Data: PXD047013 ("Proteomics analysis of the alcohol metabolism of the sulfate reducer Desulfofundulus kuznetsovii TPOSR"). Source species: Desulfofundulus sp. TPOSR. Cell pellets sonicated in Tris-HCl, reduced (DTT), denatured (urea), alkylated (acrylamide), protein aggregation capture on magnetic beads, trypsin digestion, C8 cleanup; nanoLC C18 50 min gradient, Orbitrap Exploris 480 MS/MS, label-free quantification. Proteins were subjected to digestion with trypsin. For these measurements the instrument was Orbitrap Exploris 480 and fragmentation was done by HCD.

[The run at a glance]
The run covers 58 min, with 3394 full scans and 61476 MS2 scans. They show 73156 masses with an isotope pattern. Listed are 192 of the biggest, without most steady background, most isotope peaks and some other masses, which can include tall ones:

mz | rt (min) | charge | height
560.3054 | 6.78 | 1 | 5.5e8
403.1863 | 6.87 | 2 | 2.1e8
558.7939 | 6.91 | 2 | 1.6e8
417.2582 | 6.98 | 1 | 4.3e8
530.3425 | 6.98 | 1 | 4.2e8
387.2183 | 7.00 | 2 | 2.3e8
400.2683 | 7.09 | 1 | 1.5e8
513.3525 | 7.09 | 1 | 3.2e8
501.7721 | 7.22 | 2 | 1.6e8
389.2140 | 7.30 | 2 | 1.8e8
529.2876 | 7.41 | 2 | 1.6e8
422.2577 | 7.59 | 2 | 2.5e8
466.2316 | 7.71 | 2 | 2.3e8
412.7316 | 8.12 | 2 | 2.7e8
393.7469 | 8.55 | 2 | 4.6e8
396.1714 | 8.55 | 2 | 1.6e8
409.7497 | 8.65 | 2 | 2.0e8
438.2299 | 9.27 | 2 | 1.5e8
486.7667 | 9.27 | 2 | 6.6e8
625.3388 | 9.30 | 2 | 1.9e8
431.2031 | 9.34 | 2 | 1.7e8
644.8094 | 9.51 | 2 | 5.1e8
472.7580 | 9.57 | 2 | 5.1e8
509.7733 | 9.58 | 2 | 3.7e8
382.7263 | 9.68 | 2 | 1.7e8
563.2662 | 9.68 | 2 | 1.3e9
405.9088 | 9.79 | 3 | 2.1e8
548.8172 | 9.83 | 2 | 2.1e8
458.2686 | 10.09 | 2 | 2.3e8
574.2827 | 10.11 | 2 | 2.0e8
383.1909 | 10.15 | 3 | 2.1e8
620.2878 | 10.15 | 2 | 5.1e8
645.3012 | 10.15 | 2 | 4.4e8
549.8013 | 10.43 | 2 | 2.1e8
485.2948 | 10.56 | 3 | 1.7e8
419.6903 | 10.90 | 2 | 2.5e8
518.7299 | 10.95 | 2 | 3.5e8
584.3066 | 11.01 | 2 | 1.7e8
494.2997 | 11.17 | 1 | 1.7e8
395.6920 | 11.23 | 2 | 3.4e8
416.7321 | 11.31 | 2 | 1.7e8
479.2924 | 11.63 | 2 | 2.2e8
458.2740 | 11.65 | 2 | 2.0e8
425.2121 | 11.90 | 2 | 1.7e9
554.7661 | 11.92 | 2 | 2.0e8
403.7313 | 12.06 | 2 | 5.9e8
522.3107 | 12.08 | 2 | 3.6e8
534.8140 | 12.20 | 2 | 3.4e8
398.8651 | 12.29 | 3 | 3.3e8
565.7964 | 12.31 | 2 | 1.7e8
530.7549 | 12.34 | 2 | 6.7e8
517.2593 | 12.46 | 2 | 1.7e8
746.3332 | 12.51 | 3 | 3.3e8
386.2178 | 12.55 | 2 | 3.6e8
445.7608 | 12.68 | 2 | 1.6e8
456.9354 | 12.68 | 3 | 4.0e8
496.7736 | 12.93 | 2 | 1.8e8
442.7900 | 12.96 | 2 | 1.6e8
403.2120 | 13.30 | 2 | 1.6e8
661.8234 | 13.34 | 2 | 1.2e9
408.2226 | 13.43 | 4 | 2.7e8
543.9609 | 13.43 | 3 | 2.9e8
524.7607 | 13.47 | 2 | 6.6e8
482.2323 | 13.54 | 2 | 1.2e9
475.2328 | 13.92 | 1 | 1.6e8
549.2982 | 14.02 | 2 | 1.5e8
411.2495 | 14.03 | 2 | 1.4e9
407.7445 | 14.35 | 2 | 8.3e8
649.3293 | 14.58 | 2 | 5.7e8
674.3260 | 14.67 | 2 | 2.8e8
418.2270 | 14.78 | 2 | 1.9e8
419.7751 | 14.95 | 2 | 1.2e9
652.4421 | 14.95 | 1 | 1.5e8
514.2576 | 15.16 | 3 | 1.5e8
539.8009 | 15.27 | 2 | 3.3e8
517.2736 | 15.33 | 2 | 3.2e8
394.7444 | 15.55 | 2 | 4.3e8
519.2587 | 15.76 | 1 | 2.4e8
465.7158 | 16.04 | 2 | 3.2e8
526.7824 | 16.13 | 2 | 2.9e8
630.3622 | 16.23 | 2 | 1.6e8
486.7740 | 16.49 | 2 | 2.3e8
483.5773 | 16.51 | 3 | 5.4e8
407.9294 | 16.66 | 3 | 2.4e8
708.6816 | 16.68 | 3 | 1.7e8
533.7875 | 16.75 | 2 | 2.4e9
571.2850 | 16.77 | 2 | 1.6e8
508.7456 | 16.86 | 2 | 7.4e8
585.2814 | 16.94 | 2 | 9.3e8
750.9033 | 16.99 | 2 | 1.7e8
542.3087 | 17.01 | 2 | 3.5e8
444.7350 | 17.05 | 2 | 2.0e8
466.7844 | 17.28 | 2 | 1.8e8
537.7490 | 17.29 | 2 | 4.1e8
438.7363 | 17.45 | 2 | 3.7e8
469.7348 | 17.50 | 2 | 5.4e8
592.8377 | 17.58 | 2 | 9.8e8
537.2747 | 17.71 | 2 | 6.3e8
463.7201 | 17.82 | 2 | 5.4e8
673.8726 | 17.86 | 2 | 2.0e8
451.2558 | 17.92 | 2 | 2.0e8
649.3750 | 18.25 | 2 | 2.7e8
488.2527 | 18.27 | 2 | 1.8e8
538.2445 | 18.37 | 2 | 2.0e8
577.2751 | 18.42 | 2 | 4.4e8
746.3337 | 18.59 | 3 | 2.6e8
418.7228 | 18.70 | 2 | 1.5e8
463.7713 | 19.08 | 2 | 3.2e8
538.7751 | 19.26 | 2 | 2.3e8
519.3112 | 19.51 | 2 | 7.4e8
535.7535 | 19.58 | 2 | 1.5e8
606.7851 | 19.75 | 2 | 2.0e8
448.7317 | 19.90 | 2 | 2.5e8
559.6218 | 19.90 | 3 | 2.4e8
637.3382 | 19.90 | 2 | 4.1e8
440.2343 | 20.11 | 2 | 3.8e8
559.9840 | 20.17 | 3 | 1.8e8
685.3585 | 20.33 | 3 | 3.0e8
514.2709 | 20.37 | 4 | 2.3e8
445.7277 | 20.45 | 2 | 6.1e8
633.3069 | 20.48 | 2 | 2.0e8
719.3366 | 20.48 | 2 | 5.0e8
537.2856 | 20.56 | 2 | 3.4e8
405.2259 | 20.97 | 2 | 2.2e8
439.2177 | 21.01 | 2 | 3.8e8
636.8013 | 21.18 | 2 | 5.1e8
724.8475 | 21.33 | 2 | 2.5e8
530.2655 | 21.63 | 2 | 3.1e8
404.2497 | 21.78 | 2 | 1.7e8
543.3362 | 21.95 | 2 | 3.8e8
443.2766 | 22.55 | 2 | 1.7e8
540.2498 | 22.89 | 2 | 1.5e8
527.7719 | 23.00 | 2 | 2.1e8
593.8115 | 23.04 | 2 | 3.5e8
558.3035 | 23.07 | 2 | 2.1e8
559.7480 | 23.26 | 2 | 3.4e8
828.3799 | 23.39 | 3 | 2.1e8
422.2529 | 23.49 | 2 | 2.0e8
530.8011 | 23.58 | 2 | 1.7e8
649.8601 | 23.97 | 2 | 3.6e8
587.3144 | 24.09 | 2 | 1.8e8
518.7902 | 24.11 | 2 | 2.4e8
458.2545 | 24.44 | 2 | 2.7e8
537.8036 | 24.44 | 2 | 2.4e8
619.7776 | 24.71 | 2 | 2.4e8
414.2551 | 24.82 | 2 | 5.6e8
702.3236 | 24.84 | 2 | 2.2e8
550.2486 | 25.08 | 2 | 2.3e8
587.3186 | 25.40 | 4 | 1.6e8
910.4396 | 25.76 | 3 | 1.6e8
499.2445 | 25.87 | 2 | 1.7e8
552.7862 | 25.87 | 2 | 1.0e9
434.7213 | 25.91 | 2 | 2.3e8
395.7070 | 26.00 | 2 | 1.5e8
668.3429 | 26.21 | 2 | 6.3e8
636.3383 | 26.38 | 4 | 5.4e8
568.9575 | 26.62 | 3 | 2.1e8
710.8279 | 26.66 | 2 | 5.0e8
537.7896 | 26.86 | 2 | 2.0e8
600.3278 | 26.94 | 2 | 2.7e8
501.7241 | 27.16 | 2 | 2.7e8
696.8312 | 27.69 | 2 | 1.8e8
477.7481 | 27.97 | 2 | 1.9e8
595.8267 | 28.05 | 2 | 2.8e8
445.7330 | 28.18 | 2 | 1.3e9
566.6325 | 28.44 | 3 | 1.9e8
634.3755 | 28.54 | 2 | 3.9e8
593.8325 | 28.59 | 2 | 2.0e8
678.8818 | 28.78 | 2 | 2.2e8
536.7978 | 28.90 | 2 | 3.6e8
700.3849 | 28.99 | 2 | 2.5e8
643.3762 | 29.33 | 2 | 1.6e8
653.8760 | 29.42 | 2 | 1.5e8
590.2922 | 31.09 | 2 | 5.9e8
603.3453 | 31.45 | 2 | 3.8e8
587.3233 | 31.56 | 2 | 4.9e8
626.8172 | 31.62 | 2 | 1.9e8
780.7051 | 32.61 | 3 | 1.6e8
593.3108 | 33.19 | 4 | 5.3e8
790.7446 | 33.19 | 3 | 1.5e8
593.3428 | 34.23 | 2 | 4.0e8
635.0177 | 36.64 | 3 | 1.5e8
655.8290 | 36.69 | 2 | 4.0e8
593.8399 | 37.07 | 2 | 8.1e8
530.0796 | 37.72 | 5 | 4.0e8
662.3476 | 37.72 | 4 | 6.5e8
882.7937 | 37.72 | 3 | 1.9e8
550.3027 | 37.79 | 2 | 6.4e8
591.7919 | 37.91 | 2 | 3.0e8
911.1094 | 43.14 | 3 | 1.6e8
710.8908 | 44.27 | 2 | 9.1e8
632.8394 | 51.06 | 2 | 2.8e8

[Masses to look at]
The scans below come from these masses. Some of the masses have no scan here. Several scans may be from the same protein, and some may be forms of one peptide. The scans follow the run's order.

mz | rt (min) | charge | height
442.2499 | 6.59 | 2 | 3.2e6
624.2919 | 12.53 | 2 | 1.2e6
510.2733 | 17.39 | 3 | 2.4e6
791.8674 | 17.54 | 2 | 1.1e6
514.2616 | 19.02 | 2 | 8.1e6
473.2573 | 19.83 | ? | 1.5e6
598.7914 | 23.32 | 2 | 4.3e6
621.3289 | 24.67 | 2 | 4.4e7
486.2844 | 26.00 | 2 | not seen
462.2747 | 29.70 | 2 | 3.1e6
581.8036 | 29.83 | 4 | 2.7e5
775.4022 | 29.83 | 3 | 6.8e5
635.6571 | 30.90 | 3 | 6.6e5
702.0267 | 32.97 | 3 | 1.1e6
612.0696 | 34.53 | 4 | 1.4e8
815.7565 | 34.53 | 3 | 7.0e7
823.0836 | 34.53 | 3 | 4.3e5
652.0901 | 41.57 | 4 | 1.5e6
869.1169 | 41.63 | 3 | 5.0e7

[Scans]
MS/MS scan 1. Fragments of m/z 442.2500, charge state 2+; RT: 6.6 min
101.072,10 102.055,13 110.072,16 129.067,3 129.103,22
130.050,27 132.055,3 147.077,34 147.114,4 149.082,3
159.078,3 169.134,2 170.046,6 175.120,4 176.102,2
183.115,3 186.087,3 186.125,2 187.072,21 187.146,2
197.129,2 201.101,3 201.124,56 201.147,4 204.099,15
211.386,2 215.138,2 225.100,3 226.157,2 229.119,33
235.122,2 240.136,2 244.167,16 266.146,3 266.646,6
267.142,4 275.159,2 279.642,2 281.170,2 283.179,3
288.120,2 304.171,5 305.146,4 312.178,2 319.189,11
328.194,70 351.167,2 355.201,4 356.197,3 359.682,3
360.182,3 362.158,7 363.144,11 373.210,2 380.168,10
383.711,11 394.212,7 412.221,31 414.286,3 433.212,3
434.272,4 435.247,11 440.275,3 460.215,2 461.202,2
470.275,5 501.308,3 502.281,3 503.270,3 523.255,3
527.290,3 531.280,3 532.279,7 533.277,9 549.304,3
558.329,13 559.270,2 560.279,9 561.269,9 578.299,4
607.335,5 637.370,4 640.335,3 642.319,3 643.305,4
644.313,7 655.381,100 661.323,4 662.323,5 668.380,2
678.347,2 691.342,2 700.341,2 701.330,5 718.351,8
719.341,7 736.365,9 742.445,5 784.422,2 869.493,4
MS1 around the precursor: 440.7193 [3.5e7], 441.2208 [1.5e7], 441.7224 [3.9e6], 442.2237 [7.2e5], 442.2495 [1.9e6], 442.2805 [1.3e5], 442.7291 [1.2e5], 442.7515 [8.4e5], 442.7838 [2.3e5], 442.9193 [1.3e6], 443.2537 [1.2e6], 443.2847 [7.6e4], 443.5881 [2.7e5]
Call: VEPGKEPK, 0.99
Fragment assignments:
imm E 102.055
y1-H2O 129.103
y1 147.114
int GK 186.125
a2 201.124
y2-H2O 226.157
b2 229.119
y2 244.167
int PGK 283.179
y6-H2O²⁺ 319.189
y6²⁺ 328.194
y3-H2O 355.201
y3 373.210
y7-H2O²⁺ 383.711
int EPGK 412.221
y4 501.308
y5 558.329
y6-H2O 637.370
b6 640.335
y6 655.381
y7 784.422

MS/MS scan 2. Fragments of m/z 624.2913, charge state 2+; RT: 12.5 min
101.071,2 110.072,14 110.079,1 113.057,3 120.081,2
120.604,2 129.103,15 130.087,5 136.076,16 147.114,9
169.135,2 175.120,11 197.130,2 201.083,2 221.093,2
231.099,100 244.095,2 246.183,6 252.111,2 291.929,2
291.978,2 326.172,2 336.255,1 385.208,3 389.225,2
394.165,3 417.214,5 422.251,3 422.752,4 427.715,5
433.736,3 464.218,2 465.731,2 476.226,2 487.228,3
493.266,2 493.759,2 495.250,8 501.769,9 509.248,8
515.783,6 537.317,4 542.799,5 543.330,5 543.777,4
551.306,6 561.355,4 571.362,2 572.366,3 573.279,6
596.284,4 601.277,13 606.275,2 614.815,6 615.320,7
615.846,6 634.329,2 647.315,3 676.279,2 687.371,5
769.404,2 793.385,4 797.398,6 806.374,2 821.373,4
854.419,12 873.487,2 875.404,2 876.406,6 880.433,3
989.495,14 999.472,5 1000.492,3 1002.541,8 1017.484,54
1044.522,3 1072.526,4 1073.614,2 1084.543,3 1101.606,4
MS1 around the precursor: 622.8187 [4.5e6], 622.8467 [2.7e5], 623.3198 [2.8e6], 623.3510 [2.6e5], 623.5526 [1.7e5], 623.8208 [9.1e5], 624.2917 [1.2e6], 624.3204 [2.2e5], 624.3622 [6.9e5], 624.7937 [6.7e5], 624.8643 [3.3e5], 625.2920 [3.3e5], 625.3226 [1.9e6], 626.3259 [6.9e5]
Call: YGKDHPVGYPD, 0.98
Fragment assignments:
imm H 110.072
imm Y 136.076
int PV-CO 169.135
int PV 197.130
b2 221.093
y2 231.099
y3 394.165
int PVGY 417.214
b8²⁺ 427.715
b4 464.218
b9²⁺ 509.248
a5 573.279
b5 601.277
y6 647.315
a7 769.404
b7 797.398
b8 854.419
a9 989.495
b9-H2O 999.472
b9 1017.484

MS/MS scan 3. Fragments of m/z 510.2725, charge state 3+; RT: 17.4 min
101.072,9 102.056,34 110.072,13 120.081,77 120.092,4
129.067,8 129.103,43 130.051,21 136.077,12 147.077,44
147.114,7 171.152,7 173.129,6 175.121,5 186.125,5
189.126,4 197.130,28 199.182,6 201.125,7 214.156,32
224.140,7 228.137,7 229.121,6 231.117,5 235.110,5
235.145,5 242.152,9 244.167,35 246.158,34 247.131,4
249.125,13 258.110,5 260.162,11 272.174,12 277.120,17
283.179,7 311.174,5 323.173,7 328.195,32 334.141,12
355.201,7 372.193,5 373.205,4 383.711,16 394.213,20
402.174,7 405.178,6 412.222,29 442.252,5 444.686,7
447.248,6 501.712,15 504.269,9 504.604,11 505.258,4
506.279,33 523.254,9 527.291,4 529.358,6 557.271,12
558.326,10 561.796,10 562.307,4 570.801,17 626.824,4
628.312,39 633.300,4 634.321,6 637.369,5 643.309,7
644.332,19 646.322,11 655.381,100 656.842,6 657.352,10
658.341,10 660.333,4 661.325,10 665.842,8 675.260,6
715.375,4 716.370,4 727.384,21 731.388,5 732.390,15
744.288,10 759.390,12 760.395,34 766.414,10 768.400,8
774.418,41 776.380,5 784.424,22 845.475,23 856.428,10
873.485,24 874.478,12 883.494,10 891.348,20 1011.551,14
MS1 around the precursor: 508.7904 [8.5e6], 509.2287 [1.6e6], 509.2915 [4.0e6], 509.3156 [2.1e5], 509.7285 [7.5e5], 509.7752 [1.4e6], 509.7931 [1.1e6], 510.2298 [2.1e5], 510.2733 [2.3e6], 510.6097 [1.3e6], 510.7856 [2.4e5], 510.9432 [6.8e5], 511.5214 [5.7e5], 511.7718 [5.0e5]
Against scan 1, the neutral mass is about 645.31 Da heavier. Shared peaks include scan 1's y1, y2, y3, y5, y6, y6²⁺ and y7.
Call: QIFEGAVEPGKEPK, 0.99
Fragment assignments:
a1 101.072
imm E 102.056
imm F 120.081
int GA 129.067
y1-H2O 129.103
y1 147.114
int GK 186.125
int VE-CO 201.125
a2 214.156
b2-H2O 224.140
int GAV 228.137
int VE 229.121
b2 242.152
y2 244.167
int FE-CO 249.125
int EGA 258.110
int FE 277.120
int PGK 283.179
y6²⁺ 328.195
int FEG 334.141
y3-H2O 355.201
b3-NH3 372.193
y3 373.205
y7-H2O²⁺ 383.711
int FEGA 405.178
int EPGK 412.222
y8²⁺ 442.252
p-H2O³⁺ 504.269
p-NH3³⁺ 504.604
y10²⁺ 506.279
b5-H2O 557.271
y5 558.326
y11-H2O²⁺ 561.796
y11²⁺ 570.801
b6-H2O 628.312
b12-H2O²⁺ 634.321
y6-H2O 637.369
y12²⁺ 644.332
b6 646.322
y6 655.381
b7-H2O 727.384
y7-H2O 766.414
y7 784.424
b8-H2O 856.428
y8 883.494
y10 1011.551

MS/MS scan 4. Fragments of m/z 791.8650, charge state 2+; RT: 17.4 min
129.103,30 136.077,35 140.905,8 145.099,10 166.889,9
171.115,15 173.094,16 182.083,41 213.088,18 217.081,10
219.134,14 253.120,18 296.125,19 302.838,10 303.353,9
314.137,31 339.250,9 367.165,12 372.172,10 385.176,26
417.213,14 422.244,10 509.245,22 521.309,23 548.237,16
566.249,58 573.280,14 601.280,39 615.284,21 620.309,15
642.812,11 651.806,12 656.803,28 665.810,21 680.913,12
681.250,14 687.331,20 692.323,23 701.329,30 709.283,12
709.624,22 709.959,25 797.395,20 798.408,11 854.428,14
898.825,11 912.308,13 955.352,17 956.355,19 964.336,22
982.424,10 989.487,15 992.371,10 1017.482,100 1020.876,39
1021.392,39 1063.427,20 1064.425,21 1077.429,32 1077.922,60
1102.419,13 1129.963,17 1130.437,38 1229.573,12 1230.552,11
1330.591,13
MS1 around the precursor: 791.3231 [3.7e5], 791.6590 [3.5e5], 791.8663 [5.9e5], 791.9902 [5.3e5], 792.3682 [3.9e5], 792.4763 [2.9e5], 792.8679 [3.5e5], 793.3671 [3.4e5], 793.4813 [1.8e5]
Compared with scan 2, this peptide measures about 335.15 Da heavier. Shared peaks include that scan's b5, b7, b8, b9 and b9²⁺. Shifted by that mass: scan 2's y2 to 566.249 (y5 here).
Call: YGKDHPVGYPDTAY, 0.99
Fragment assignments:
imm Y 136.077
y1 182.083
y2 253.120
int PDT-H2O 296.125
int PDT 314.137
int PDTA 385.176
int PVGY 417.213
b9²⁺ 509.245
y5-H2O 548.237
y5 566.249
a5 573.280
b5 601.280
b11²⁺ 615.284
b12-H2O²⁺ 656.803
b12²⁺ 665.810
b13-H2O²⁺ 692.323
b13²⁺ 701.329
b7 797.395
b8 854.428
a9 989.487
b9 1017.482
b11 1229.573
b12 1330.591

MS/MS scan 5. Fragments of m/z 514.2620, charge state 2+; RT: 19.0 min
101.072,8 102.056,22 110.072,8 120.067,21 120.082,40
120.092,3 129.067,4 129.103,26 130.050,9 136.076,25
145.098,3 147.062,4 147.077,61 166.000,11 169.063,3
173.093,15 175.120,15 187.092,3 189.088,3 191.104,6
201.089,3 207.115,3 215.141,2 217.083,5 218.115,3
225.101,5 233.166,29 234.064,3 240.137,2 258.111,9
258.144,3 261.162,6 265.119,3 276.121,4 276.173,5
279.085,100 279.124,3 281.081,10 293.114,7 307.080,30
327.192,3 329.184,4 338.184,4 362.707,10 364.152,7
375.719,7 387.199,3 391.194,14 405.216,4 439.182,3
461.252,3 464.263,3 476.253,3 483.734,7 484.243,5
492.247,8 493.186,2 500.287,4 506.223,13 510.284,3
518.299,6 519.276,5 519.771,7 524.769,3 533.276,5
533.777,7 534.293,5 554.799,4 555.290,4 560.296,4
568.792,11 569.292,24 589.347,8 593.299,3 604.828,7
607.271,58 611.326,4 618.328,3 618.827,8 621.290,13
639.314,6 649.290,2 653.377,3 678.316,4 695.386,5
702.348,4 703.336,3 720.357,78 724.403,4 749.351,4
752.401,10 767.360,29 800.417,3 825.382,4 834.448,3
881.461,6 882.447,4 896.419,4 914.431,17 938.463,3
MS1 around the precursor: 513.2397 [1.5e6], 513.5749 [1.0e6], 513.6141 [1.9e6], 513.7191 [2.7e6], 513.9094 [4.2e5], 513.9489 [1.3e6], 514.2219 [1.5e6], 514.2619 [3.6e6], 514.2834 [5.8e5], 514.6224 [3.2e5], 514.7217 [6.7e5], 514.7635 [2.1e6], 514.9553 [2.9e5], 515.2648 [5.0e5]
Call: LFKEAYEGA, 0.99
Fragment assignments:
imm E 102.056
imm F 120.082
y2-H2O 129.067
imm Y 136.076
y2 147.077
a2 233.166
y3-H2O 258.111
b2 261.162
y3 276.121
int KEA 329.184
int EAY 364.152
int FKE 405.216
y4 439.182
int FKEA 476.253
int KEAY 492.247
b4-H2O 500.287
b4 518.299
a6 724.403
y7-H2O 749.351
b6 752.401
y7 767.360
y8-H2O 896.419
y8 914.431
b8 938.463

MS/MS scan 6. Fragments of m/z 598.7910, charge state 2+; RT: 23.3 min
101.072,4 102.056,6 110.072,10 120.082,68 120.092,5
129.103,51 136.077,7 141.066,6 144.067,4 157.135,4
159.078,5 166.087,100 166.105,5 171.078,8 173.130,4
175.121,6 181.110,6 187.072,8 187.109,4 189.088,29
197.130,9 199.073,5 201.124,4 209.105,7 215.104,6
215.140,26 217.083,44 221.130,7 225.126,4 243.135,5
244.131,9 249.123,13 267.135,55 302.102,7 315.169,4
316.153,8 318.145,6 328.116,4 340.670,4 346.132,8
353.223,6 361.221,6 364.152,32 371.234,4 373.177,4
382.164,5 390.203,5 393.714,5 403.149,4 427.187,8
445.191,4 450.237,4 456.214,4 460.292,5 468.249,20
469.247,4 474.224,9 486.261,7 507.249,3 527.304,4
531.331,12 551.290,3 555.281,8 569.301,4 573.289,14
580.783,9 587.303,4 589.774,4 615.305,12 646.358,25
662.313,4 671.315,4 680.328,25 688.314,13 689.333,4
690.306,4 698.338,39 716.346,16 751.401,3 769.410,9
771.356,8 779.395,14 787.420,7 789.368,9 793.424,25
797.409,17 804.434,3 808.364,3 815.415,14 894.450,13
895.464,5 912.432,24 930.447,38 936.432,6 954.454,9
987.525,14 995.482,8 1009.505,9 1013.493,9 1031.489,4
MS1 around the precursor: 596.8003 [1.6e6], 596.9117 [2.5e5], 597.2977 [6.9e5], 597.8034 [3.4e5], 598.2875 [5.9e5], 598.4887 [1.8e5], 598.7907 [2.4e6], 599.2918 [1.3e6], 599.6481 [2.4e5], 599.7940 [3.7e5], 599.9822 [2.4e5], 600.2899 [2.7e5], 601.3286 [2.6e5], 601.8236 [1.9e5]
Call: ELKDETVDTF, 0.99
Fragment assignments:
a1 102.056
imm F 120.082
y1 166.087
int TV-CO 173.130
int VD-CO 187.109
int DT-CO 189.088
int DT-H2O 199.073
int TV 201.124
int VD 215.104
a2 215.140
int DT 217.083
b2-H2O 225.126
b2 243.135
int KD 244.131
y2-H2O 249.123
y2 267.135
int TVD 316.153
b3-H2O 353.223
y3-H2O 364.152
b3 371.234
y3 382.164
b4-H2O 468.249
int KDET 474.224
b4 486.261
b9-H2O²⁺ 507.249
a5 587.303
p-H2O²⁺ 589.774
b5 615.305
b6-H2O 698.338
b6 716.346
a7 787.420
b7-H2O 797.409
b7 815.415
b8-H2O 912.432
b8 930.447
y8-H2O 936.432
y8 954.454
b9-H2O 1013.493
b9 1031.489

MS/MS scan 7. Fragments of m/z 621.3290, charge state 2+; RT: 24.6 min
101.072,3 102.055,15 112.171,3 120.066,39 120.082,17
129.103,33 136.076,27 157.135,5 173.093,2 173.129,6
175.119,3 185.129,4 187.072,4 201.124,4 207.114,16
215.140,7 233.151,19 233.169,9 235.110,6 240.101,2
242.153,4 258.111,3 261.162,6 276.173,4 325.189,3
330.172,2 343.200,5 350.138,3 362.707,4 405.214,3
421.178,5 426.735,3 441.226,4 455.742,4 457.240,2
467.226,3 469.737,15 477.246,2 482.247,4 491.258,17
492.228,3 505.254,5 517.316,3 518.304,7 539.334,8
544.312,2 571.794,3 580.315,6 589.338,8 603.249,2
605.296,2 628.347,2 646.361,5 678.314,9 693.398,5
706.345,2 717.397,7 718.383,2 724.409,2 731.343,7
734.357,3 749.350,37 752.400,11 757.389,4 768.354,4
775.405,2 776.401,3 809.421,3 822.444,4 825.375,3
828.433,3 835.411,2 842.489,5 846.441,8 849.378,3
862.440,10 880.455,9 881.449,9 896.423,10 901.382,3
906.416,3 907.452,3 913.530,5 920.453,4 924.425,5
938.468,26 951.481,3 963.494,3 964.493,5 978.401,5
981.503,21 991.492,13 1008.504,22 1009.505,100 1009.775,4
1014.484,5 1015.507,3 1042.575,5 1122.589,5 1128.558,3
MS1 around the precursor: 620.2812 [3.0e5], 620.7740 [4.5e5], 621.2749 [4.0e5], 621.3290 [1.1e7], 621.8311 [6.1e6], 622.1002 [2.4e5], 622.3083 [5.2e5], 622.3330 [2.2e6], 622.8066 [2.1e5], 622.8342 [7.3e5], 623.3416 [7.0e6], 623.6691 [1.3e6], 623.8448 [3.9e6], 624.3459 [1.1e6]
Relative to scan 5, the neutral mass is about 214.13 Da heavier. Recurring here: scan 5's b2, b4, b6 and b8. Moved by the same mass: scan 5's y7 to 981.503 (y9 here), y8 to 1128.558 (y10 here).
Call: LFKEAYEGAIT, 0.99
Fragment assignments:
y1-H2O 102.055
y1 120.066
imm F 120.082
imm Y 136.076
int AI-CO 157.135
int AI 185.129
int EG 187.072
int AY-CO 207.114
y2-H2O 215.140
y2 233.151
a2 233.169
int AY 235.110
int EGA-H2O 240.101
int GAI 242.153
int EGA 258.111
b2 261.162
int FK 276.173
y4-H2O 343.200
int YEG 350.138
int FKE 405.214
b7²⁺ 441.226
b8²⁺ 469.737
y9-H2O²⁺ 482.247
b9²⁺ 505.254
b4 518.304
b5 589.338
y7-H2O 706.345
a6 724.409
b6 752.400
b7 881.449
b8-H2O 920.453
b8 938.468
y9-H2O 963.494
y9 981.503
b9-H2O 991.492
b9 1009.505
b10 1122.589
y10 1128.558

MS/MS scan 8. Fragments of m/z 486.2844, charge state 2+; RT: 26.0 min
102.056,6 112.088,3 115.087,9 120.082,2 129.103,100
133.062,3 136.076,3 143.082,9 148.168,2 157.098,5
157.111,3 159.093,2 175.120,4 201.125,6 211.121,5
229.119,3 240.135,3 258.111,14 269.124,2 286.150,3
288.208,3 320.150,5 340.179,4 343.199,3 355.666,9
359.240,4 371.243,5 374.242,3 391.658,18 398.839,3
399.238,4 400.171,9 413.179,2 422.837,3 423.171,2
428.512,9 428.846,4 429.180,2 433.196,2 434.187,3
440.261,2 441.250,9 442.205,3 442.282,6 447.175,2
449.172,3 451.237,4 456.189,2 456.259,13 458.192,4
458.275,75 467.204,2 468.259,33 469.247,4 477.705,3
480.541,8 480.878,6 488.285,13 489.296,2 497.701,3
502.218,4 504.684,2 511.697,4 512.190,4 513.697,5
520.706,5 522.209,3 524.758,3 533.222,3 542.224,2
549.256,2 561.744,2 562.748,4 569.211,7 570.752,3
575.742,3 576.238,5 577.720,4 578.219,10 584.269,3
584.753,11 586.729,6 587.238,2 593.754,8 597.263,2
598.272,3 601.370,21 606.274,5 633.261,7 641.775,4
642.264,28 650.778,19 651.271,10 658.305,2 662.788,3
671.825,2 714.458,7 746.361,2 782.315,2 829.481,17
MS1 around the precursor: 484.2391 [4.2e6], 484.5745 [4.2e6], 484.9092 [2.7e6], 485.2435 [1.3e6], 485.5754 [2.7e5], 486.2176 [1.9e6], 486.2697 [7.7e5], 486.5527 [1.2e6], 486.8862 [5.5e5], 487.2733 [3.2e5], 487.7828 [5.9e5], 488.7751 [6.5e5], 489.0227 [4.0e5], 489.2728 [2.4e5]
Call: AADIIEAIR, 0.90
Fragment assignments:
imm E 102.056
imm R-NH3 112.088
a2 115.087
b2 143.082
y1 175.120
b3 258.111
y2 288.208
y3 359.240
y4 488.285
y5 601.370
y6 714.458
y7 829.481

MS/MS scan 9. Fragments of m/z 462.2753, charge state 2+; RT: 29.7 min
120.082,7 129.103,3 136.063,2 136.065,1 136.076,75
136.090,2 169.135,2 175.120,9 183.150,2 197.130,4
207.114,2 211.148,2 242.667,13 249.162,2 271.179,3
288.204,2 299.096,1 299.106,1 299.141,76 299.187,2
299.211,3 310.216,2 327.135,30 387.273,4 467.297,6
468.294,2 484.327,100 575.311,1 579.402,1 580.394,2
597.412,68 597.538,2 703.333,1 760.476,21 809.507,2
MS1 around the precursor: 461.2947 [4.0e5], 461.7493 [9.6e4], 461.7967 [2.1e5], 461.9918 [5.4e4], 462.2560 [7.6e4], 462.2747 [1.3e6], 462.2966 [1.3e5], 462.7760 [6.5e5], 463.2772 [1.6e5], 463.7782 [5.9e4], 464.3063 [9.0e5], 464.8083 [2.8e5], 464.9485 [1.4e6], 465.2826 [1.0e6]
Call: YYLPVIR, 0.99
Fragment assignments:
imm Y 136.076
int PV-CO 169.135
y1 175.120
int PV 197.130
y4²⁺ 242.667
y2-NH3 271.179
y2 288.204
a2 299.141
y5²⁺ 299.211
int LPV 310.216
b2 327.135
y3 387.273
y4-NH3 467.297
y4 484.327
y5 597.412
y6 760.476

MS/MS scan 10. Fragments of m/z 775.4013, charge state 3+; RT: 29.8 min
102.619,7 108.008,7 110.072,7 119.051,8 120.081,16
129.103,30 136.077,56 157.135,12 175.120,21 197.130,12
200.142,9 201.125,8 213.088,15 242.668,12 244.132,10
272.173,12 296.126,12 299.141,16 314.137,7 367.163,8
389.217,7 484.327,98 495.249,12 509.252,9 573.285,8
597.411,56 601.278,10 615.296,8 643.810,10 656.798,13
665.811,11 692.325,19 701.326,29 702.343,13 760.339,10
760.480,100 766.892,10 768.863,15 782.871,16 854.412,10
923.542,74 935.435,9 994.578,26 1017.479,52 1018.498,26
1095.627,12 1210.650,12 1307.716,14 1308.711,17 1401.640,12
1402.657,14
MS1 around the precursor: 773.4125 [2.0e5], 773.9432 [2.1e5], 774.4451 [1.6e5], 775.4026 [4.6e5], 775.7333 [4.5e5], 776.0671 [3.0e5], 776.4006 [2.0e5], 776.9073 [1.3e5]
Relative to scan 4, this peptide measures about 741.47 Da heavier. Shared peaks include scan 4's b5, b8, b9, b9²⁺, b11²⁺, b12²⁺ and b13²⁺. Moved by the same mass: that scan's y1 to 923.542 (y7 here), y2 to 994.578 (y8 here), y5 to 1307.716 (y11 here).
Call: YGKDHPVGYPDTAYYLPVIR, 0.99
Fragment assignments:
imm H 110.072
imm Y 136.077
y1 175.120
int PV 197.130
int PD 213.088
y4²⁺ 242.668
int KD 244.132
int PDT-H2O 296.126
int PDT 314.137
y4 484.327
b9²⁺ 509.252
a5 573.285
y5 597.411
b5 601.278
b11²⁺ 615.296
b12-H2O²⁺ 656.798
b12²⁺ 665.811
b13-H2O²⁺ 692.325
b13²⁺ 701.326
y6 760.480
b14²⁺ 782.871
b8 854.412
y7 923.542
y8 994.578
b9 1017.479
y9 1095.627
y10 1210.650
y11 1307.716
y11 iso1 1308.711
b13 1401.640

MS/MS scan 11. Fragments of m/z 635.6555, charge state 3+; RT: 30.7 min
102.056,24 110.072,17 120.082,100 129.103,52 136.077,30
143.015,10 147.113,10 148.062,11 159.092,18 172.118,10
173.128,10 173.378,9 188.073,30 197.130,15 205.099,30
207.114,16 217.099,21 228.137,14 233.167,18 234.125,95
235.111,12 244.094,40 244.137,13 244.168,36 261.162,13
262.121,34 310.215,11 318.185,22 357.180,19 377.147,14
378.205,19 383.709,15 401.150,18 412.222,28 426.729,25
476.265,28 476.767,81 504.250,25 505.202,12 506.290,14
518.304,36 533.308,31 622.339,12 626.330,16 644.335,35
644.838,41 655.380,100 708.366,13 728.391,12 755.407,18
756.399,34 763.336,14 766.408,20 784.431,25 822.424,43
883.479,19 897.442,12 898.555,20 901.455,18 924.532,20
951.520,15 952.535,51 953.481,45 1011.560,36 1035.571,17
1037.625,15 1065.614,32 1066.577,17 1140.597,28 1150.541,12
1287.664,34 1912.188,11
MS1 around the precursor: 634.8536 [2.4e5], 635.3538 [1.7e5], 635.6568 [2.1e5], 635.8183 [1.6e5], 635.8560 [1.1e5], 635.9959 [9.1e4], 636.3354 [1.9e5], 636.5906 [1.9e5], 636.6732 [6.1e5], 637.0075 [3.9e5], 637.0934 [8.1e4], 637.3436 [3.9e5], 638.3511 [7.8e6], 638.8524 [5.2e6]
Against scan 3, the neutral mass is about 376.15 Da heavier. Recurring here: scan 3's y1, y2, y6, y7, y8, y10 and y12²⁺.
Call: NFDQIFEGAVEPGKEPK, 0.99
Fragment assignments:
imm E 102.056
imm F 120.082
y1-H2O 129.103
y1 147.113
int GAV 228.137
a2 234.125
y2 244.168
b2 262.121
int DQI 357.180
b3 377.147
y7-H2O²⁺ 383.709
int EPGK 412.222
int FDQI 504.250
b4 505.202
y12²⁺ 644.335
y12²⁺ iso1 644.838
y6 655.380
y14-NH3²⁺ 756.399
y7-H2O 766.408
y7 784.431
y15²⁺ 822.424
y8 883.479
y10 1011.560
y11 1140.597
y12 1287.664

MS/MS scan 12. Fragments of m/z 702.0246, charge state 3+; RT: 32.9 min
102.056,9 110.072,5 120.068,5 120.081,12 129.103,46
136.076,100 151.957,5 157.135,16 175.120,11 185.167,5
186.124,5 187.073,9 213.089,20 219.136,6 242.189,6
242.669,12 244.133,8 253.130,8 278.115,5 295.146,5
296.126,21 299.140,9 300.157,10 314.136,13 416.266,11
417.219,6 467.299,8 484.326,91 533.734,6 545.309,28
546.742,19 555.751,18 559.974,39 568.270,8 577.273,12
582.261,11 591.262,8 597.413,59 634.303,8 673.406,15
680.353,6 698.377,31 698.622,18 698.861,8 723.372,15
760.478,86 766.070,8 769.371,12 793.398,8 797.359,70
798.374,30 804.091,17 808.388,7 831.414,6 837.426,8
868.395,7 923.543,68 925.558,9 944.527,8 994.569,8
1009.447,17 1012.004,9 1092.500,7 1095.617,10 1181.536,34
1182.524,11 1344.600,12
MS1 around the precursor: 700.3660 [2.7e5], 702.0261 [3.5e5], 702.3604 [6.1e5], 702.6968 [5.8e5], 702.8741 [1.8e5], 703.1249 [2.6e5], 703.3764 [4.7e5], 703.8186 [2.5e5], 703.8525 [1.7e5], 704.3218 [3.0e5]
Against scan 9, this peptide measures about 1180.52 Da heavier. Shared peaks include that scan's y1, y4, y4²⁺, y5 and y6.
Call: GADHPVGYPDTAYYLPVIR, 0.99
Fragment assignments:
imm H 110.072
imm Y 136.076
y1 175.120
int AD 187.073
int PD 213.089
y4²⁺ 242.669
int PDT-H2O 296.126
int PDT 314.136
int PVGY 417.219
y4-NH3 467.299
y4 484.326
b11-H2O²⁺ 546.742
b11²⁺ 555.751
b6 577.273
b12-H2O²⁺ 582.261
b12²⁺ 591.262
y5 597.413
b7 634.303
y6 760.478
a8 769.371
b8 797.359
y7 923.543
y8 994.569
b10 1009.447
b11-H2O 1092.500
y9 1095.617
b12 1181.536
b13 1344.600

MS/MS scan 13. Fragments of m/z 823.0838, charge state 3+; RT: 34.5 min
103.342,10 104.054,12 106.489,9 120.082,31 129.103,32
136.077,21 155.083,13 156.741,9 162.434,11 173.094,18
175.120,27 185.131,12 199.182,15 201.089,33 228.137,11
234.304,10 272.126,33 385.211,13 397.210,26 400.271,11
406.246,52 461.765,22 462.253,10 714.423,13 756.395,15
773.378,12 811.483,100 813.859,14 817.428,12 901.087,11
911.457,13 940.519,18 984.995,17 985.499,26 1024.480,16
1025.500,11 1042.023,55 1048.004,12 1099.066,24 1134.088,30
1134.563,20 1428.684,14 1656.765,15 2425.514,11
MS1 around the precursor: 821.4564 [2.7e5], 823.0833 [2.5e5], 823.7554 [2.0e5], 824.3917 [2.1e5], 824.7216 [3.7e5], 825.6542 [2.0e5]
Call: AEAINFDQIFEGAVEPGKEPKR + a sodium ion in place of a proton (+21.982 Da) (site open), 0.90
Fragment assignments:
imm F 120.082
int PG 155.083
a2 173.094
y1 175.120
int AI 185.131
b2 201.089
int IN 228.137
b3 272.126
b4 385.211
int AVEP 397.210
y3 400.271
y7²⁺ 406.246
y8-H2O²⁺ 461.765
y8-NH3²⁺ 462.253
y6 714.423
y20³⁺ 756.395
y7 811.483
y16²⁺ 911.457
y8 940.519
y17²⁺ 984.995
y17²⁺ iso1 985.499
b9 1024.480
b19-H2O²⁺ 1025.500
y18²⁺ 1042.023
y20²⁺ 1134.088
b15 1656.765

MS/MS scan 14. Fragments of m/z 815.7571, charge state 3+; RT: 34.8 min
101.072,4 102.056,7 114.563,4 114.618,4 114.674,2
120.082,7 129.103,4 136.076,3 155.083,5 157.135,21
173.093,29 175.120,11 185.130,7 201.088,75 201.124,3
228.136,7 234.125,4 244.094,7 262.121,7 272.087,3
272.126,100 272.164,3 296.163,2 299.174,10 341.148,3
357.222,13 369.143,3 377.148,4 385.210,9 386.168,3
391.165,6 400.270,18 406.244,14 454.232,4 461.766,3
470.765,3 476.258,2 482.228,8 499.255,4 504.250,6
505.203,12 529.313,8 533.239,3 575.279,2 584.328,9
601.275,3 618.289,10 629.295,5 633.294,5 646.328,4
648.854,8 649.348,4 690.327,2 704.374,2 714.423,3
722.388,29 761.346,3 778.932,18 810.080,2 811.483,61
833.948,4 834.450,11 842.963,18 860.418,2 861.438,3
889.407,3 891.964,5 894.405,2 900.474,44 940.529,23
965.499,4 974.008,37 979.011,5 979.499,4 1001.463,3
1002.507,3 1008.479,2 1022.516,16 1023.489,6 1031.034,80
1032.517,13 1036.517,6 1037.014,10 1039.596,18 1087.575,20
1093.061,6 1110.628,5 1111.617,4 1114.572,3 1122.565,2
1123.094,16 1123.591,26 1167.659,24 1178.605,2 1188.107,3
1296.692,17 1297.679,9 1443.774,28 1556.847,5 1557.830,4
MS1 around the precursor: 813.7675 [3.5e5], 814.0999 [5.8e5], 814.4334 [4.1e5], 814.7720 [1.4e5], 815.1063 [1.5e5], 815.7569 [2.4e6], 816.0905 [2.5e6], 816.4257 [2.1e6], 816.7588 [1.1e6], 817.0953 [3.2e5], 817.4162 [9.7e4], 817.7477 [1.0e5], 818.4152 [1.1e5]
Against scan 13, the neutral mass is about 21.98 Da lighter. The peaks in common include that scan's b3, b4, y1, y3, y6, y7, y7²⁺ and y8. Shifted by that mass, divided by the ion's charge: that scan's b9 to 1002.507, y16²⁺ to 900.474, y17²⁺ to 974.008, y18²⁺ to 1031.034, y20²⁺ to 1123.094.
Call: AEAINFDQIFEGAVEPGKEPKR, 0.99
Fragment assignments:
imm Q 101.072
imm E 102.056
imm F 120.082
int PG 155.083
int AI-CO 157.135
a2 173.093
y1 175.120
int AI 185.130
b2 201.088
int IN 228.136
int NF-CO 234.125
int DQ 244.094
int NF 262.121
b3 272.126
int AIN 299.174
int NFD 377.148
b4 385.210
int FDQ 391.165
y3 400.270
y7²⁺ 406.244
y8-H2O²⁺ 461.766
y8²⁺ 470.765
b5-NH3 482.228
b5 499.255
int FDQI 504.250
y4 529.313
y11²⁺ 584.328
b6-NH3 629.295
b6 646.328
y12²⁺ 648.854
y6 714.423
y13²⁺ 722.388
b7 761.346
y14²⁺ 778.932
p-NH3³⁺ 810.080
y7 811.483
y15-H2O²⁺ 833.948
y15-NH3²⁺ 834.450
y15²⁺ 842.963
b8 889.407
y16-NH3²⁺ 891.964
y16²⁺ 900.474
y8 940.529
y17-NH3²⁺ 965.499
y17²⁺ 974.008
b9 1002.507
y18-NH3²⁺ 1022.516
b19²⁺ 1023.489
y18²⁺ 1031.034
y9 1039.596
y19²⁺ 1087.575
y10 1110.628
y20-NH3²⁺ 1114.572
y20²⁺ 1123.094
y20²⁺ iso1 1123.591
y11 1167.659
y21-H2O²⁺ 1178.605
y12 1296.692
y13 1443.774
y14 1556.847

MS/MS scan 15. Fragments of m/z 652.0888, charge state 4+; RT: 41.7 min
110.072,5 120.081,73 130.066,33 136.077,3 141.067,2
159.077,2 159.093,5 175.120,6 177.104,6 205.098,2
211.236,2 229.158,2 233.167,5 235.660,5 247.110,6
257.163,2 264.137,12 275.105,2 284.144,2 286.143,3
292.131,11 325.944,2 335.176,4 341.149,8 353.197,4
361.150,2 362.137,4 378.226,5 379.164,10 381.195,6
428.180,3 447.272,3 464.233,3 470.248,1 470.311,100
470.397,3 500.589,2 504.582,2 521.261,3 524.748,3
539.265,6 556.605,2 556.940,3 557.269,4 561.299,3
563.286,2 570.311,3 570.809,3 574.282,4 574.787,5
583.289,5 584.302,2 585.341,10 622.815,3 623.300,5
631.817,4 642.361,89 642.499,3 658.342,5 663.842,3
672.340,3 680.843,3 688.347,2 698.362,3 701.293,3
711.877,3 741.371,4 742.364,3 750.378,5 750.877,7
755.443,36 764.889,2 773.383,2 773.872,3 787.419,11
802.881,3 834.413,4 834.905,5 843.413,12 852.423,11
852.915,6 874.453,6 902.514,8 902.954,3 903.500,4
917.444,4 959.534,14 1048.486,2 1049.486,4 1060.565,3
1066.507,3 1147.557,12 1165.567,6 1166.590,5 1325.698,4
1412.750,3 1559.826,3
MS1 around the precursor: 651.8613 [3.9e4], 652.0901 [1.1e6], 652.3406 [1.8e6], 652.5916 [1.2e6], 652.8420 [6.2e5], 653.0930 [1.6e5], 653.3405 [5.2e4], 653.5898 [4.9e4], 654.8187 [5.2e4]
Call: QYSPENPLHVPPWTGFIGDPVVR, 0.99
Fragment assignments:
imm H 110.072
imm F 120.081
imm Y 136.077
int TG-H2O 141.067
int TG 159.077
imm W 159.093
y1 175.120
int GF-CO 177.104
int GF 205.098
y4²⁺ 235.660
y2-NH3 257.163
a2 264.137
b2-NH3 275.105
int PW 284.144
int IGD 286.143
b2 292.131
int PEN 341.149
b3-H2O 361.150
b3-NH3 362.137
y7²⁺ 378.226
b3 379.164
int PPW 381.195
int SPEN 428.180
int PLHV 447.272
y4 470.311
b9-H2O²⁺ 524.748
int PPWTG 539.265
b10-H2O²⁺ 574.282
b10-H2O²⁺ iso1 574.787
b10²⁺ 583.289
y5 585.341
b11-H2O²⁺ 622.815
b11-NH3²⁺ 623.300
b11²⁺ 631.817
y6 642.361
y12-NH3²⁺ 663.842
int PENPLH 688.347
b6-H2O 701.293
y13-H2O²⁺ 711.877
y7 755.443
b13²⁺ 773.383
b15-H2O²⁺ 843.413
b15²⁺ 852.423
y8 902.514
b16-NH3²⁺ 917.444
y9 959.534
b9-H2O 1048.486
b9-NH3 1049.486
b9 1066.507
b10-H2O 1147.557
b10 1165.567
b21²⁺ 1166.590
y12-H2O 1325.698

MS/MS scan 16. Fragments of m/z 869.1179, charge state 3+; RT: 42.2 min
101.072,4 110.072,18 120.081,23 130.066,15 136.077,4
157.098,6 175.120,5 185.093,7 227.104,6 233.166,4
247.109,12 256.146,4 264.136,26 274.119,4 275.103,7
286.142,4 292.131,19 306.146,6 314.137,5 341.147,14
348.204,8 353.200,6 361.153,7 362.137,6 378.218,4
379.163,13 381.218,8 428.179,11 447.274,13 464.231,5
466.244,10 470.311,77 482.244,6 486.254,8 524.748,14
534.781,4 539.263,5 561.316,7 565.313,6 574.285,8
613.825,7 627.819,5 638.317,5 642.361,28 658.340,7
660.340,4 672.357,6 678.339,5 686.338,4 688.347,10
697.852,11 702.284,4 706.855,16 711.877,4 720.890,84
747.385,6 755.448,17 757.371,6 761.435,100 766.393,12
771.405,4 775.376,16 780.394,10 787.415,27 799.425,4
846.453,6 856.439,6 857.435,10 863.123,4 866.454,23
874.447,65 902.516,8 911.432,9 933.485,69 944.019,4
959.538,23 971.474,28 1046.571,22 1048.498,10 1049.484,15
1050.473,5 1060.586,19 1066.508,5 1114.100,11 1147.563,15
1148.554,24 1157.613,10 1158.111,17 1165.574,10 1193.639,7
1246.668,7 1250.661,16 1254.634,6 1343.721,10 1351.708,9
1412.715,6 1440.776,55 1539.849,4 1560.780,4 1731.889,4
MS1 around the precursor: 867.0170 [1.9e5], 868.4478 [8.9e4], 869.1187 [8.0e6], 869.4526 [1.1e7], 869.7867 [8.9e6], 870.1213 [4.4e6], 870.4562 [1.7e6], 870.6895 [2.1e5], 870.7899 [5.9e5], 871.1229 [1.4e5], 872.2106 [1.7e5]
Same neutral mass as scan 15, in a different charge state and at about the same time. The peaks in common include that scan's b9, b10, y1, y4, y6, y7, y8 and y9.
Call: QYSPENPLHVPPWTGFIGDPVVR, 0.99
Fragment assignments:
a1 101.072
imm H 110.072
imm F 120.081
imm Y 136.077
int SP-CO 157.098
y1 175.120
int SP 185.093
int PE 227.104
a2 264.136
b2-H2O 274.119
b2-NH3 275.103
int IGD 286.142
b2 292.131
int TGF 306.146
int SPE 314.137
int PEN 341.147
int PLH 348.204
b3-H2O 361.153
b3-NH3 362.137
b3 379.163
int SPEN 428.179
int PLHV 447.274
y4 470.311
int PPWT 482.244
b9-H2O²⁺ 524.748
int PPWTG 539.263
b10-H2O²⁺ 574.285
y6 642.361
y12²⁺ 672.357
int PPWTGF 686.338
int PENPLH 688.347
b6-NH3 702.284
y13-H2O²⁺ 711.877
y13²⁺ 720.890
y7 755.448
p-H2O³⁺ 863.123
y8 902.516
b8-H2O 911.432
y17²⁺ 944.019
y9 959.538
b9-H2O 1048.498
b9-NH3 1049.484
y10 1060.586
b9 1066.508
y20²⁺ 1114.100
b10-H2O 1147.563
b10-NH3 1148.554
y21²⁺ 1157.613
y21²⁺ iso1 1158.111
b10 1165.574
y11 1246.668
y12 1343.721
y13 1440.776
y14 1539.849

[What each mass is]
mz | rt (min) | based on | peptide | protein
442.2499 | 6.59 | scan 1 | VEPGKEPK | CO-methylating acetyl-CoA synthase (A0A1M6DN89)
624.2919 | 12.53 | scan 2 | YGKDHPVGYPD | CO-methylating acetyl-CoA synthase (A0A1M6DN89)
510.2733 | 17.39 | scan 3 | QIFEGAVEPGKEPK | CO-methylating acetyl-CoA synthase (A0A1M6DN89)
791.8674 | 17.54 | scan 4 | YGKDHPVGYPDTAY | CO-methylating acetyl-CoA synthase (A0A1M6DN89)
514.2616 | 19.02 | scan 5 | LFKEAYEGA | CO-methylating acetyl-CoA synthase (A0A1M6DN89)
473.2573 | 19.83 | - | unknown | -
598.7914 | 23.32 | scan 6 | ELKDETVDTF | a variant or close relative of CO-methylating acetyl-CoA synthase (A0A1M6DN89)
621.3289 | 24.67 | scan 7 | LFKEAYEGAIT | CO-methylating acetyl-CoA synthase (A0A1M6DN89)
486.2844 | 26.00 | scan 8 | AADIIEAIR | CO-methylating acetyl-CoA synthase (A0A1M6DN89)
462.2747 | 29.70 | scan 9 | YYLPVIR | CO-methylating acetyl-CoA synthase (A0A1M6DN89)
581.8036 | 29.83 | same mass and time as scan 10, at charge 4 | YGKDHPVGYPDTAYYLPVIR | CO-methylating acetyl-CoA synthase (A0A1M6DN89)
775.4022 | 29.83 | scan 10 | YGKDHPVGYPDTAYYLPVIR | CO-methylating acetyl-CoA synthase (A0A1M6DN89)
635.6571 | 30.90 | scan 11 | NFDQIFEGAVEPGKEPK | CO-methylating acetyl-CoA synthase (A0A1M6DN89)
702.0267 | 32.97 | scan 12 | GADHPVGYPDTAYYLPVIR | a variant or close relative of CO-methylating acetyl-CoA synthase (A0A1M6DN89)
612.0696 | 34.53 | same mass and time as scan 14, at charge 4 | AEAINFDQIFEGAVEPGKEPKR | CO-methylating acetyl-CoA synthase (A0A1M6DN89)
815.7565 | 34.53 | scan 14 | AEAINFDQIFEGAVEPGKEPKR | CO-methylating acetyl-CoA synthase (A0A1M6DN89)
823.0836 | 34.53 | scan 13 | AEAINFDQIFEGAVEPGKEPKR + a sodium ion in place of a proton (+21.982 Da) (site open) | CO-methylating acetyl-CoA synthase (A0A1M6DN89)
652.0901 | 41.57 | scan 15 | QYSPENPLHVPPWTGFIGDPVVR | CO-methylating acetyl-CoA synthase (A0A1M6DN89)
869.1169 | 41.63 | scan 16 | QYSPENPLHVPPWTGFIGDPVVR | CO-methylating acetyl-CoA synthase (A0A1M6DN89)

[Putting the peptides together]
- Scans 1, 2, 3, 4, 5, 6, 7, 8, 9, 10, 11, 12, 13, 14, 15 and 16: 14 peptides of CO-methylating acetyl-CoA synthase (SAMN02745219_00980, A0A1M6DN89, Desulfofundulus thermosubterraneus) or of its close relatives.